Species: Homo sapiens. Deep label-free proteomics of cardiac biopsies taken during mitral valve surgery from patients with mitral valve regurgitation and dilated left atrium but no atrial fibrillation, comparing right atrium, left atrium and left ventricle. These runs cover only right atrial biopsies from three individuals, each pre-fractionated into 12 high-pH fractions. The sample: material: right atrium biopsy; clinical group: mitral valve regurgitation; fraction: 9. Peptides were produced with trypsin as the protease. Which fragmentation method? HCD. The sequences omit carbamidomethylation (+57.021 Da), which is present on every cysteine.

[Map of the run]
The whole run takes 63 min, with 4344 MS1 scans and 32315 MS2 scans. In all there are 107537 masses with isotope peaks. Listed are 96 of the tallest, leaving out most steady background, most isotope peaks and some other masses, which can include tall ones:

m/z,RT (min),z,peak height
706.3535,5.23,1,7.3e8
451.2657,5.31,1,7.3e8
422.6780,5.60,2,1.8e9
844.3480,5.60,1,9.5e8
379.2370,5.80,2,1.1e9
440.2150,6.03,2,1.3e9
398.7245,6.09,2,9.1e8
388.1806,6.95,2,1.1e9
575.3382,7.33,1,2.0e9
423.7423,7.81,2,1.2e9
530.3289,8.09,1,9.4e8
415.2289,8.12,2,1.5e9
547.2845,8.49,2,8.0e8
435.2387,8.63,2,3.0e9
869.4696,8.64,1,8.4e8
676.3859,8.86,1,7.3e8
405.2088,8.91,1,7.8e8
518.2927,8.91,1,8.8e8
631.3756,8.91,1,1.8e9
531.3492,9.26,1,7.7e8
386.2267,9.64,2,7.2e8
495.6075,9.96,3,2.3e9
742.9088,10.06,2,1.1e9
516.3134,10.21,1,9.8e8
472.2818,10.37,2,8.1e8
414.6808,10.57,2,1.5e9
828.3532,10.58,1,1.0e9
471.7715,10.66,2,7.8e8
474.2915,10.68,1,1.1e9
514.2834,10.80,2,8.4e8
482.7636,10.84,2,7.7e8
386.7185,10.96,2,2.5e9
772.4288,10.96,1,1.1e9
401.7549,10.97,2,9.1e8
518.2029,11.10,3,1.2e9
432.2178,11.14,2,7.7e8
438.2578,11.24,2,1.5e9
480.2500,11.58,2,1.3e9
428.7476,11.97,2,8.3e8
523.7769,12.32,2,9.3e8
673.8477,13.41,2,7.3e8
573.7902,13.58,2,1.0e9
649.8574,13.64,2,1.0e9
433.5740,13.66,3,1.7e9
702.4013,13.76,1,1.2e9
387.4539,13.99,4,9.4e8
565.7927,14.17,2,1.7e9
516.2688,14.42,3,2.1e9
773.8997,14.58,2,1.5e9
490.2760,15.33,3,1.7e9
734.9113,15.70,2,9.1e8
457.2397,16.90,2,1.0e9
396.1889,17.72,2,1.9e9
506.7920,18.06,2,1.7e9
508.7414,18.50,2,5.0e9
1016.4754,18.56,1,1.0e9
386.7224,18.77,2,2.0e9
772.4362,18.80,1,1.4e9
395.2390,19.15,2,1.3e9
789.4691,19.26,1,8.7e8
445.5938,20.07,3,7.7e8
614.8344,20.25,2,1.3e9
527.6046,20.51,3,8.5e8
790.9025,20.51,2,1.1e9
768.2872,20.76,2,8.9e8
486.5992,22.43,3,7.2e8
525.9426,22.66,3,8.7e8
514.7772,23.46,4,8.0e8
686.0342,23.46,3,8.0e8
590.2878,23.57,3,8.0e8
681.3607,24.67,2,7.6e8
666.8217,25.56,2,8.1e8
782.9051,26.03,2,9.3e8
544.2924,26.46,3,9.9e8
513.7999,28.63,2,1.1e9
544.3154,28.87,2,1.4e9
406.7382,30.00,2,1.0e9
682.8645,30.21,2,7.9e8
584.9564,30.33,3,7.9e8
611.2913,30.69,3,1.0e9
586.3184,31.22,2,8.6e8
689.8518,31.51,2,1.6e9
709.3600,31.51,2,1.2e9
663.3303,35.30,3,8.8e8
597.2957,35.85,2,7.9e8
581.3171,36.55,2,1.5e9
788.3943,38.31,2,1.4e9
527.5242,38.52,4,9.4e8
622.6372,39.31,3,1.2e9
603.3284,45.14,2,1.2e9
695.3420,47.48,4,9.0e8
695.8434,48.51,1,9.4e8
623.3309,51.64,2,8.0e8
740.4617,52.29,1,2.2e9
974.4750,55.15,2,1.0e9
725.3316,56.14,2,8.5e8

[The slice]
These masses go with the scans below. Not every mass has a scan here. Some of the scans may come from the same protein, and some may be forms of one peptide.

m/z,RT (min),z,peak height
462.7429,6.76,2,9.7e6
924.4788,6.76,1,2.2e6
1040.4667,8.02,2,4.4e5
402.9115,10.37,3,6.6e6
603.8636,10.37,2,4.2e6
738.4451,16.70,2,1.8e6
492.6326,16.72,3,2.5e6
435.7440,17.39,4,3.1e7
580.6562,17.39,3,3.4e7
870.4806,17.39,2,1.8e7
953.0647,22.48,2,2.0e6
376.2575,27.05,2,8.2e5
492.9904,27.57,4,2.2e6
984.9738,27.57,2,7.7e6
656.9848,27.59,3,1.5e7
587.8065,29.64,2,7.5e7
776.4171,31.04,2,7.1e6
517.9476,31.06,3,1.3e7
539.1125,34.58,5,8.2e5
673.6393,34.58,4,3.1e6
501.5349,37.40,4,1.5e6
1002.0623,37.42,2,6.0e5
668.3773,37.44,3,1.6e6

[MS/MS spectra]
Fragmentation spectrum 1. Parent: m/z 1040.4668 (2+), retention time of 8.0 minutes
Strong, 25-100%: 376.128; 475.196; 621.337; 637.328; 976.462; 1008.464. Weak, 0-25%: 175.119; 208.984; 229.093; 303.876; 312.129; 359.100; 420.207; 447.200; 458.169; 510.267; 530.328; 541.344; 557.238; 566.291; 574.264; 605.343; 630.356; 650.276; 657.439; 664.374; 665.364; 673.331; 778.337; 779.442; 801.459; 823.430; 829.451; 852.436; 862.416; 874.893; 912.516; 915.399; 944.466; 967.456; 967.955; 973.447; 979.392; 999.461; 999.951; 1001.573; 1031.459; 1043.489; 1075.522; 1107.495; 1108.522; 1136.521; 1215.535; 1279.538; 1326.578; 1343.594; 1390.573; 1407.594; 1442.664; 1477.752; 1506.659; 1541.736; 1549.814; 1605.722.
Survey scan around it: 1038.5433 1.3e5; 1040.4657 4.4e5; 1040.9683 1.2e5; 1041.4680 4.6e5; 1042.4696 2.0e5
Peak identities: y4 at 420.207, y8 at 979.392, y9 +K at 1107.495, y11 +GD at 1279.538, y12 +Q at 1407.594, y13 +V at 1506.659, y14 +V at 1605.722, b2 +NN at 229.093, b3 +M(+15.99) at 376.128, b4 +V at 475.196, b5 +V at 574.264, b6 +V at 673.331, b9 +QGD at 973.447, y12-NH3 at 1390.573, b3-CH4SO at 312.129, b3-NH3 at 359.100, b4-NH3 at 458.169, b5-CH4SO at 510.267, b5-NH3 at 557.238, a4 at 447.200, p-CH4SO 2+ at 1008.464, p-H2O 2+ at 1031.459
Leading candidate: NNM(+15.99)VVVQGDKHQM(+31.99)MSEGK - 50% or NNM(+15.99)VVVQGDKHQMM(+31.99)SEGK - 35%
The peaks do not settle the modification site.

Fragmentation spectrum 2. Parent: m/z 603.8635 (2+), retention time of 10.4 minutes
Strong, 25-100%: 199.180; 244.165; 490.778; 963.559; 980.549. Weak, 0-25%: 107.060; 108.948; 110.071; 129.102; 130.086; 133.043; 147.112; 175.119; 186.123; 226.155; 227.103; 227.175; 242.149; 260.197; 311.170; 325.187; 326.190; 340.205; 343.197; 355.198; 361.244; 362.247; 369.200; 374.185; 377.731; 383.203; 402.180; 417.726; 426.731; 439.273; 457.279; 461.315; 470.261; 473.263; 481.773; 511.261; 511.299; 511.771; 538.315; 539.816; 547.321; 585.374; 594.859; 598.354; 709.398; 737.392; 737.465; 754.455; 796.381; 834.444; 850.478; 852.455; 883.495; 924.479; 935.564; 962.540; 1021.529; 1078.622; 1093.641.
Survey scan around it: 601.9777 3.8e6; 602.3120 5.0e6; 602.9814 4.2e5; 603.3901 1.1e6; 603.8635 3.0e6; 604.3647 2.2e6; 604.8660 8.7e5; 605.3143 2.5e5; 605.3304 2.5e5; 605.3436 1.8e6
Peak identities: y1 +K at 147.112, y2 +P at 244.165, y4 +PE at 470.261, y5 +K at 598.354, y6 +R at 754.455, y6 2+ at 377.731, y7 +E at 883.495, y8 +P at 980.549, y8 2+ at 490.778, y9 +L at 1093.641, y9 2+ at 547.321, b2 +LL at 227.175, b6 at 737.465, b8 +PE at 963.559, y1-H2O at 129.102, y1-NH3 at 130.086, y2-H2O at 226.155, y3-H2O at 355.198, y8-H2O at 962.540, y8-H2O 2+ at 481.773, y9-H2O 2+ at 538.315, a2 at 199.180, a8 at 935.564, p-H2O 2+ at 594.859, internal PE at 227.103, internal PER at 383.203, internal PERK at 511.299, internal PERKPE at 737.392
Leading candidate: LLPERKPEPK - 99%

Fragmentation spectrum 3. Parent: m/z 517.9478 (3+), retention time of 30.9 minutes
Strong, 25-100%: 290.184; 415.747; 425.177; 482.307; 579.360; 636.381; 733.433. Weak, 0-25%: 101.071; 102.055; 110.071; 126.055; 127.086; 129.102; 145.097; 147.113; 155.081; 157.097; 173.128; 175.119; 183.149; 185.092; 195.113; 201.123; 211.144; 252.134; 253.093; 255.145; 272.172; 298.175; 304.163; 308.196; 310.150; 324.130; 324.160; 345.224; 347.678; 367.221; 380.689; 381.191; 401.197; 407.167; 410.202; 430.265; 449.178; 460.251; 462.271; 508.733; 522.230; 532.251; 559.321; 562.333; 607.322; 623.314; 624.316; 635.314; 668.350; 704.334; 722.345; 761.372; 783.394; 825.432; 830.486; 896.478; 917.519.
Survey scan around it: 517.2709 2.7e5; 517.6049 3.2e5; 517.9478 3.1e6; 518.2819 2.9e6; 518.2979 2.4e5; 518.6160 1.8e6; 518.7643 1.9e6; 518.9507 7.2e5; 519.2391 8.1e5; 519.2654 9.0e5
Peak identities: y1 +R at 175.119, y2 +P at 272.172, y4 +PI at 482.307, y5 +P at 579.360, y5 2+ at 290.184, y6 +G at 636.381, y7 +P at 733.433, y7 2+ at 367.221, y8 +P at 830.486, y8 2+ at 415.747, y9 +S at 917.519, b3 +TAH at 310.150, b4 +D at 425.177, b5 +P at 522.230, b6 +I at 635.314, b7 +S at 722.345, b8 2+ +P at 410.202, y2-NH3 at 255.145, y5-NH3 at 562.333, b2-H2O at 155.081, b4-H2O at 407.167, b7-H2O at 704.334, b8-H2O 2+ at 401.197, a2 at 145.097, a6 at 607.322, internal SP-CO at 157.097, internal IS-CO at 173.128, internal PI-CO at 183.149, internal SP at 185.092, internal PP at 195.113, internal IS at 201.123, internal PI at 211.144, internal PPG at 252.134, internal HD at 253.093, internal PIS at 298.175, internal PPI at 308.196, internal AHD at 324.130, internal PGPPI at 462.271, internal PPGPPI at 559.321, imm H at 110.071
Leading candidate: TAHDPISPPGPPIPR - 99%

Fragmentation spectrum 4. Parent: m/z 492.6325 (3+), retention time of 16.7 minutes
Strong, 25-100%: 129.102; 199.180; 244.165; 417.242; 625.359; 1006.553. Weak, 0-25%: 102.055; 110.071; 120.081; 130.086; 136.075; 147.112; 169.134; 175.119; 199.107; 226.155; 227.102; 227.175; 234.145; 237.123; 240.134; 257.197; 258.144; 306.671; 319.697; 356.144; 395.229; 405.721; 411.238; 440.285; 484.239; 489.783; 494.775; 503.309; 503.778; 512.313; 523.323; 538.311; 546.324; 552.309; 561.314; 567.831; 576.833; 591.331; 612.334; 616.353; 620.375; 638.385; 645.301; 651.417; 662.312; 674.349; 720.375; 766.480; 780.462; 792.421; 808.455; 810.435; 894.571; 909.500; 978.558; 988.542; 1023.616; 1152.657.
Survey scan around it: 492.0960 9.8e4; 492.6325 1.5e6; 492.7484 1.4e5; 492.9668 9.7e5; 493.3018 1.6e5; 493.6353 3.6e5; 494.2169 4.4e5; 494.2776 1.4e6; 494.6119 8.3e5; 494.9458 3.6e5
Peak identities: y1 +K at 147.112, y2 +P at 244.165, y4 +PV at 440.285, y6 +PT at 638.385, y6 2+ at 319.697, y7 +K at 766.480, y8 +K at 894.571, y9 +E at 1023.616, y9 2+ at 512.313, y10 +E at 1152.657, y10 2+ at 576.833, y11 2+ +P at 625.359, y11 3+ at 417.242, b2 +LI at 227.175, y1-H2O at 129.102, y1-NH3 at 130.086, y2-H2O at 226.155, y5-H2O at 523.323, y6-H2O at 620.375, y9-H2O 2+ at 503.309, y10-H2O 2+ at 567.831, y11-H2O 2+ at 616.353, b7-NH3 2+ at 411.238, a2 at 199.180, internal PT at 199.107, internal PE at 227.102, internal EK-H2O at 240.134, internal KK at 257.197, internal EK at 258.144, internal PEE at 356.144, internal PTPV at 395.229, internal PEEK at 484.239, internal PEEKK at 612.334, imm E at 102.055
Leading candidate: LIPEEKKPTPVPK - 99%

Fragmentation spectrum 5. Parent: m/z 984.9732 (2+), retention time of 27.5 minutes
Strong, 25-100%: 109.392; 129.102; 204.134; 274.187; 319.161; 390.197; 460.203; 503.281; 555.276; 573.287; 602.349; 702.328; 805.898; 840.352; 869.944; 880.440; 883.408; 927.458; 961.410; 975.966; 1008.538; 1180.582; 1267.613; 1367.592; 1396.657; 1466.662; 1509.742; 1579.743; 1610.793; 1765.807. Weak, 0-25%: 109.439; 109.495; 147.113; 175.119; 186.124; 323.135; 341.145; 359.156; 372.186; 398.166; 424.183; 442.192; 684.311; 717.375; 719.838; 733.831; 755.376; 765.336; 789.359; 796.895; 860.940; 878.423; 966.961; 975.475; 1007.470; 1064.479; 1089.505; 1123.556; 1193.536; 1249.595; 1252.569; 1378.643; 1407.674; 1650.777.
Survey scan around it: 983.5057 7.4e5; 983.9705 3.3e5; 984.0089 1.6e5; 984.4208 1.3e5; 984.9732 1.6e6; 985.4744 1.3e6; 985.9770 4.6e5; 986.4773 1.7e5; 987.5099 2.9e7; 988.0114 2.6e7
Peak identities: y1 +K at 147.113, y2 +G at 204.134, y3 +D at 319.161, y4 +A at 390.197, y5 +I at 503.281, y6 +V at 602.349, y7 +D at 717.375, y8 +Y at 880.440, y9 +K at 1008.538, y10 +D at 1123.556, y11 +G at 1180.582, y12 +S at 1267.613, y13 +E at 1396.657, y14 +L at 1509.742, y14 2+ at 755.376, y15 +T at 1610.793, y15 2+ at 805.898, y16 2+ +K at 869.944, y17 2+ +D at 927.458, b3 +DDK at 359.156, b4 +T at 460.203, b5 +L at 573.287, b6 +E at 702.328, b7 +S at 789.359, b9 +GD at 961.410, b10 +K at 1089.505, b11 +Y at 1252.569, b12 +D at 1367.592, b13 +V at 1466.662, b13 2+ at 733.831, b14 +I at 1579.743, b15 +A at 1650.777, b16 +D at 1765.807, b16 2+ at 883.408, y1-H2O at 129.102, y2-H2O at 186.124, y4-H2O at 372.186, y12-H2O at 1249.595, y13-H2O at 1378.643, y15-H2O 2+ at 796.895, y16-H2O 2+ at 860.940, b3-H2O at 341.145, b4-H2O at 442.192, b5-H2O at 555.276, p-H2O 2+ at 975.966
Leading candidate: DDKTLESGDKYDVIADGK - 99%

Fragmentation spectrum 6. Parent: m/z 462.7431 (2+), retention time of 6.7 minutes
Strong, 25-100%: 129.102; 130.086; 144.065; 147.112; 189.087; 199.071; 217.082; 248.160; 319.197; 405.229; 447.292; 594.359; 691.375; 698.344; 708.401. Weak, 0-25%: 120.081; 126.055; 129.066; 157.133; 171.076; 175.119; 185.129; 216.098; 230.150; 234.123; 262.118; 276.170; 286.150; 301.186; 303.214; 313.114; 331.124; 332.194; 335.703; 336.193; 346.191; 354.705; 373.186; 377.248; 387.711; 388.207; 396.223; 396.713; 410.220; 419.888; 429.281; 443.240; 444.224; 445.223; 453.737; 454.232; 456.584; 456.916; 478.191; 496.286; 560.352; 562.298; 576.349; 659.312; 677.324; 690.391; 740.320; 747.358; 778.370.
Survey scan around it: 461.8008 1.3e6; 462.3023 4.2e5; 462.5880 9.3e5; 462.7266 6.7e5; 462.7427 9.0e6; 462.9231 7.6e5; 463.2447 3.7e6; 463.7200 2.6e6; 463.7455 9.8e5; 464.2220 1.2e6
Peak identities: y1 +K at 147.112, y2 +T at 248.160, y3 +A at 319.197, y4 +K at 447.292, y5 +F at 594.359, y6 +N at 708.401, y6 2+ at 354.705, y7 2+ +T at 405.229, b2 +DT at 217.082, b3 +N at 331.124, b4 +F at 478.191, b6 +KA at 677.324, b7 +T at 778.370, y1-H2O at 129.102, y1-NH3 at 130.086, y2-H2O at 230.150, y3-H2O at 301.186, y4-H2O at 429.281, y5-H2O at 576.349, y6-H2O at 690.391, y6-NH3 at 691.375, y6-NH3 2+ at 346.191, y7-H2O 2+ at 396.223, y7-NH3 2+ at 396.713, b2-H2O at 199.071, b3-H2O at 313.114, b6-H2O at 659.312, a2 at 189.087, p-H2O 2+ at 453.737, p-NH3 2+ at 454.232, internal TN at 216.098, internal NF-CO at 234.123, internal NF at 262.118, internal FK at 276.170, imm F at 120.081
Leading candidate: DTNFKATK - 99%

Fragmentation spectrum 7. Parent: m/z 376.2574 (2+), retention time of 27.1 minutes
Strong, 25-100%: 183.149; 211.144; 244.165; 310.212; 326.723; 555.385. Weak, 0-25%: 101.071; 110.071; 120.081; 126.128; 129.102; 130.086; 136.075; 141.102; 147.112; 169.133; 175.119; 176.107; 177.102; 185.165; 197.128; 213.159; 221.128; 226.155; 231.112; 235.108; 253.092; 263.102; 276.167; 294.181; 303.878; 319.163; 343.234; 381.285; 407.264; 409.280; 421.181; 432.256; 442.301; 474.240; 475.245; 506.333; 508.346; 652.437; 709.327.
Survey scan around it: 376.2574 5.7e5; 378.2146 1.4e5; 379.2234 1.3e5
Peak identities: y1 +K at 147.112, y2 +P at 244.165, y3 +V at 343.234, y4 +V at 442.301, y5 +L at 555.385, y6 +P at 652.437, y6 2+ at 326.723, b2 +VP at 197.128, b3 +L at 310.212, b4 +V at 409.280, b5 +V at 508.346, y1-H2O at 129.102, y1-NH3 at 130.086, y2-H2O at 226.155, a2 at 169.133, a4 at 381.285, internal PL-CO at 183.149, internal LV-CO at 185.165, internal PL at 211.144, internal LV at 213.159, internal PLVVP at 506.333
Leading candidate: VPLVVPK - 99%

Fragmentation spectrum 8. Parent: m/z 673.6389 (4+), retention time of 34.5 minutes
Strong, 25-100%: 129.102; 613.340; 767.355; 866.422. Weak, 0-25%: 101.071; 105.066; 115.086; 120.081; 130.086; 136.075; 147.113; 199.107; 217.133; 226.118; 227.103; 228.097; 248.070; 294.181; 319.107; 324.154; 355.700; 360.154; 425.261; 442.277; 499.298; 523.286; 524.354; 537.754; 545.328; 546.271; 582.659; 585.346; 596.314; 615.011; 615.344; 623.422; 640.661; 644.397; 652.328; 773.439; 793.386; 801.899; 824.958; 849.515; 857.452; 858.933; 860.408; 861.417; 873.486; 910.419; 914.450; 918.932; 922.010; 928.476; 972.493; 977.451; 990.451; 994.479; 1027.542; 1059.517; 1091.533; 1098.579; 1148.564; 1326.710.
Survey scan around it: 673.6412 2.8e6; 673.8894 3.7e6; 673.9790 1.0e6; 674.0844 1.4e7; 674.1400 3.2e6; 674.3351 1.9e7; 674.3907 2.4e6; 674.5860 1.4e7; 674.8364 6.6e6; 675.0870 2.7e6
Peak identities: y1 +K at 147.113, y5 at 545.328, y6 +V at 644.397, y7 +E at 773.439, y12 at 1326.710, y15 2+ +PPK at 824.958, y16 2+ +P at 873.486, y16 3+ at 582.659, y17 2+ +P at 922.010, y17 3+ at 615.011, b5 at 524.354, b6 +V at 623.422, b8 +PE at 849.515, b8 2+ at 425.261, y1-H2O at 129.102, y1-NH3 at 130.086, internal PEP at 324.154, y17 3+ isotope at 615.344
Leading candidate: VKKPAVPEPPPPKPVEEVEVPTVTK - 90%
Likely interfering peptide: SRVVGNPFDSKTEQGPQVDETQFK (4+, m/z 674.08): y2 at 294.181, b4 at 442.277, b5 at 499.298, y4 at 523.286, b6 at 613.340, y5 at 652.328, y6 at 767.355, y7 at 866.422, b9 at 972.493, y8 at 994.479, b10 at 1059.517, y9 at 1091.533

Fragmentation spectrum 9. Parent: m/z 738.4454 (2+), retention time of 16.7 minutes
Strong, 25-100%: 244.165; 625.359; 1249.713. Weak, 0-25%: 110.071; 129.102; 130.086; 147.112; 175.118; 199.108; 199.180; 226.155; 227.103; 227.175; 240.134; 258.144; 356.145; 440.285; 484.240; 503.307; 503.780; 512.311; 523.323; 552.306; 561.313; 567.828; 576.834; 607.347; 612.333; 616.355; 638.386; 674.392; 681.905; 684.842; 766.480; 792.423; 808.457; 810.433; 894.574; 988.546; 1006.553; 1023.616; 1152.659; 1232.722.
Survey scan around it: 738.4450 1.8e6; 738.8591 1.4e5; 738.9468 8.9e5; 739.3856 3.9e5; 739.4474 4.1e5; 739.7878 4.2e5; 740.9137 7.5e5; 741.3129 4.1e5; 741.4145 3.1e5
Same neutral mass as scan 4, in a different charge state and at about the same time. Shared peaks include scan 4's y6, y7, y8, y9, y9 2+, y10, y10 2+ and y11 2+.
Peak identities: y1 +K at 147.112, y2 +P at 244.165, y4 +PV at 440.285, y6 +PT at 638.386, y7 +K at 766.480, y8 +K at 894.574, y9 +E at 1023.616, y9 2+ at 512.311, y10 +E at 1152.659, y10 2+ at 576.834, y11 +P at 1249.713, y11 2+ at 625.359, y12 2+ +I at 681.905, b2 +LI at 227.175, b11 at 1232.722, y1-H2O at 129.102, y1-NH3 at 130.086, y2-H2O at 226.155, y5-H2O at 523.323, y9-H2O 2+ at 503.307, y10-H2O 2+ at 567.828, y11-H2O 2+ at 616.355, a2 at 199.180, internal PT at 199.108, internal PE at 227.103, internal EK-H2O at 240.134, internal EK at 258.144, internal PEE at 356.145, internal PEEK at 484.240, internal PEEKK at 612.333
Leading candidate: LIPEEKKPTPVPK - 99%

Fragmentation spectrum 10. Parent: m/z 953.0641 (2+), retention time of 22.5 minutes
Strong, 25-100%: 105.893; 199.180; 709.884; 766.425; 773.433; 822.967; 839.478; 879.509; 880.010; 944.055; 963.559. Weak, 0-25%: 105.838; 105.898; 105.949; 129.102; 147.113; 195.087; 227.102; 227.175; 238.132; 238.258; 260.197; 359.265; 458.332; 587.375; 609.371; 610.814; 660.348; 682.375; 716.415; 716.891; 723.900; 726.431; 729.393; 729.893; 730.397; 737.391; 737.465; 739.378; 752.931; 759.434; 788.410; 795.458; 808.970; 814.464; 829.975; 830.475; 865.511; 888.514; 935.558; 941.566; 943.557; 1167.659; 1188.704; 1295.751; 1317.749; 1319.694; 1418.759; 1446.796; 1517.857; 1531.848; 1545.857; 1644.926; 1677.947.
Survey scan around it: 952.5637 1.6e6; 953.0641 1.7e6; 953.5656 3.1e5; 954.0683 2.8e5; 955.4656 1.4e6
Peak identities: y1 +K at 147.113, y2 +L at 260.197, y3 +V at 359.265, y4 +V at 458.332, y5 +E at 587.375, y6 +E at 716.415, y8 +PK at 941.566, y10 +PE at 1167.659, y11 +K at 1295.751, y12 2+ +R at 726.431, y14 +PE at 1677.947, y14 2+ at 839.478, b2 +LL at 227.175, b5 +PER at 609.371, b6 +K at 737.465, b8 +PE at 963.559, b10 +PK at 1188.704, b11 +E at 1317.749, b12 +E at 1446.796, b12 2+ at 723.900, b13 +V at 1545.857, b13 2+ at 773.433, b14 +V at 1644.926, b14 2+ at 822.967, b15 2+ +L at 879.509, y1-H2O at 129.102, y14-H2O 2+ at 830.475, a2 at 199.180, a8 at 935.558, a13 at 1517.857, p-H2O 2+ at 943.557, p-NH3 2+ at 944.055, internal PE at 227.102, internal PKEEVV at 682.375, internal PERKPE at 737.391, b15 2+ isotope at 880.010
Leading candidate: LLPERKPEPKEEVVLK with an M+1 precursor - 99%

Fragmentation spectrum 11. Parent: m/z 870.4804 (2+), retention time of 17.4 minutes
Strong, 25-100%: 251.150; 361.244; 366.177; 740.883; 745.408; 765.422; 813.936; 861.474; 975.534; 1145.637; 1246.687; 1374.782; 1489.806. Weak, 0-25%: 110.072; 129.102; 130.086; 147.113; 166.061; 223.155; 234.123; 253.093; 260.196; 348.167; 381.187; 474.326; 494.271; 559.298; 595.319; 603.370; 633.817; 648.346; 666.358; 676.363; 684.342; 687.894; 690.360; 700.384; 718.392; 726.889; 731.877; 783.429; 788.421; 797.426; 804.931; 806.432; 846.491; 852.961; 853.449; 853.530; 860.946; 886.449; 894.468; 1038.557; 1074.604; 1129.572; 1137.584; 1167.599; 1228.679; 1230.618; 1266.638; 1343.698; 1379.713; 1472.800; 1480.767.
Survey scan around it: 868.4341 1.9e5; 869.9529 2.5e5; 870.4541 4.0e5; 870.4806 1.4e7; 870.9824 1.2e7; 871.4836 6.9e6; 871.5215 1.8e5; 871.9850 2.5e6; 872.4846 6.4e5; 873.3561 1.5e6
Peak identities: y1 +K at 147.113, y2 +L at 260.196, y3 +T at 361.244, y4 +I at 474.326, y5 +E at 603.370, y6 +D at 718.392, y7 +K at 846.491, y8 +E at 975.534, y9 +V at 1074.604, y10 +A at 1145.637, y11 +T at 1246.687, y12 +K at 1374.782, y12 2+ at 687.894, y13 +D at 1489.806, y13 2+ at 745.408, y14 2+ +H at 813.936, b2 +LH at 251.150, b3 +D at 366.177, b4 +K at 494.271, b5 +T at 595.319, b6 +A at 666.358, b7 +V at 765.422, b8 +E at 894.468, b10 +KD at 1137.584, b11 +E at 1266.638, b11 2+ at 633.817, b12 +I at 1379.713, b12 2+ at 690.360, b13 +T at 1480.767, b13 2+ at 740.883, b14 2+ +L at 797.426, y1-H2O at 129.102, y1-NH3 at 130.086, y6-H2O at 700.384, y11-H2O at 1228.679, y14-H2O 2+ at 804.931, b3-H2O at 348.167, b6-H2O at 648.346, b13-H2O 2+ at 731.877, b14-H2O 2+ at 788.421, a2 at 223.155, p-H2O 2+ at 861.474, internal HD at 253.093, internal HDK at 381.187, imm H at 110.072
Leading candidate: LHDKTAVEKDEITLK - 99%

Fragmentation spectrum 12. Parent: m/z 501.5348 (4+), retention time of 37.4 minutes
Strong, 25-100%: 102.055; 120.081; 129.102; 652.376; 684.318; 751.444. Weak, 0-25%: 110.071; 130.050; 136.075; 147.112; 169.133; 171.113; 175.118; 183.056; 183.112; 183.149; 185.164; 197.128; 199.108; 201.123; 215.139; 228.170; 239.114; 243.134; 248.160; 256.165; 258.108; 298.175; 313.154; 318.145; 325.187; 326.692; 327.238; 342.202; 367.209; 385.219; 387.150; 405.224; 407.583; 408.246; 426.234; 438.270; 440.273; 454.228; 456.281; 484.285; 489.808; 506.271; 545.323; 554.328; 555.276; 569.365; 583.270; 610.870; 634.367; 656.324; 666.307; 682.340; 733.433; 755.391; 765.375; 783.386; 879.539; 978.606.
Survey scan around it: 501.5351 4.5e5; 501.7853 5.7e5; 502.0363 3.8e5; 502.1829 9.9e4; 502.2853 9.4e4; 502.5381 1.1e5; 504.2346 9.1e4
Peak identities: y1 +K at 147.112, y2 +T at 248.160, y3 +H at 385.219, y4 +V at 484.285, y6 +PA at 652.376, y6 2+ at 326.692, y7 +V at 751.444, y8 +K at 879.539, y8 2+ at 440.273, y9 +V at 978.606, y9 2+ at 489.808, y10 2+ +E at 554.328, y11 2+ +I at 610.870, y11 3+ at 407.583, b2 +TP at 199.108, b3 +V at 298.175, b4 +Q at 426.234, b5 +E at 555.276, b6 +E at 684.318, b7 +V at 783.386, y1-H2O at 129.102, y3-H2O at 367.209, y6-H2O at 634.367, y7-H2O at 733.433, y10-H2O 2+ at 545.323, b6-H2O at 666.307, b7-H2O at 765.375, a2 at 171.113, a6 at 656.324, a7 at 755.391, internal PV-CO at 169.133, internal PV at 197.128, internal IE-CO at 215.139, internal VK at 228.170, internal HT at 239.114, internal IE at 243.134, internal QE at 258.108, internal PVQ at 325.187, internal VKV at 327.238, internal EVI at 342.202, internal QEE at 387.150, internal PAVH at 405.224, internal PVQE at 454.228, internal EVKV at 456.281, internal PAVHT at 506.271, internal PVQEE at 583.270, internal PVQEEV at 682.340, imm E at 102.055, imm H at 110.071
Leading candidate: TPVQEEVIEVKVPAVHTK - 99%

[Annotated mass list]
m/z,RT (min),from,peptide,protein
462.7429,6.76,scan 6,DTNFKATK,TTN
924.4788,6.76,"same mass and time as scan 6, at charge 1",DTNFKATK,TTN
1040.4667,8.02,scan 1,NNM(+15.99)VVVQGDKHQM(+31.99)MSEGK (site uncertain),TTN
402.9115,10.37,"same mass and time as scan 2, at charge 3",LLPERKPEPK,TTN
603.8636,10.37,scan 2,LLPERKPEPK,TTN
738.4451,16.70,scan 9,LIPEEKKPTPVPK,TTN
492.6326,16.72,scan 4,LIPEEKKPTPVPK,TTN
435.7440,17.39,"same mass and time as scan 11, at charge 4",LHDKTAVEKDEITLK,TTN
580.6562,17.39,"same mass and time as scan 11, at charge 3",LHDKTAVEKDEITLK,TTN
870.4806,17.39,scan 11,LHDKTAVEKDEITLK,TTN
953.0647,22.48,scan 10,LLPERKPEPKEEVVLK with an M+1 precursor,TTN
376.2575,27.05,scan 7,VPLVVPK,TTN
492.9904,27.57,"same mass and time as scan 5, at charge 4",DDKTLESGDKYDVIADGK,TTN
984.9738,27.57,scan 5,DDKTLESGDKYDVIADGK,TTN
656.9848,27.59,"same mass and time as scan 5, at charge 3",DDKTLESGDKYDVIADGK,TTN
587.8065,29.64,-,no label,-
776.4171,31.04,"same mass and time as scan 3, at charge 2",TAHDPISPPGPPIPR,TTN
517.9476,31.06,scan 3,TAHDPISPPGPPIPR,TTN
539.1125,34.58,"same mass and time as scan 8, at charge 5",VKKPAVPEPPPPKPVEEVEVPTVTK,TTN
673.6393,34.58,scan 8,VKKPAVPEPPPPKPVEEVEVPTVTK,TTN
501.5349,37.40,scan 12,TPVQEEVIEVKVPAVHTK,TTN
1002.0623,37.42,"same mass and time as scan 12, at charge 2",TPVQEEVIEVKVPAVHTK,TTN
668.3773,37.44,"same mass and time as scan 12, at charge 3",TPVQEEVIEVKVPAVHTK,TTN

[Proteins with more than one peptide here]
- Scans 1, 2, 3, 4, 5, 6, 7, 8, 9, 10, 11 and 12: 11 peptides of Titin (TTN, Q8WZ42). These scans cover residues 10148-10165, 10994-11006, 11661-11667, 11862-11877, 11899-11923, 12596-12610, 13514-13531, 13874-13891, 14766-14773 and 15922-15936 of its 34350 residues.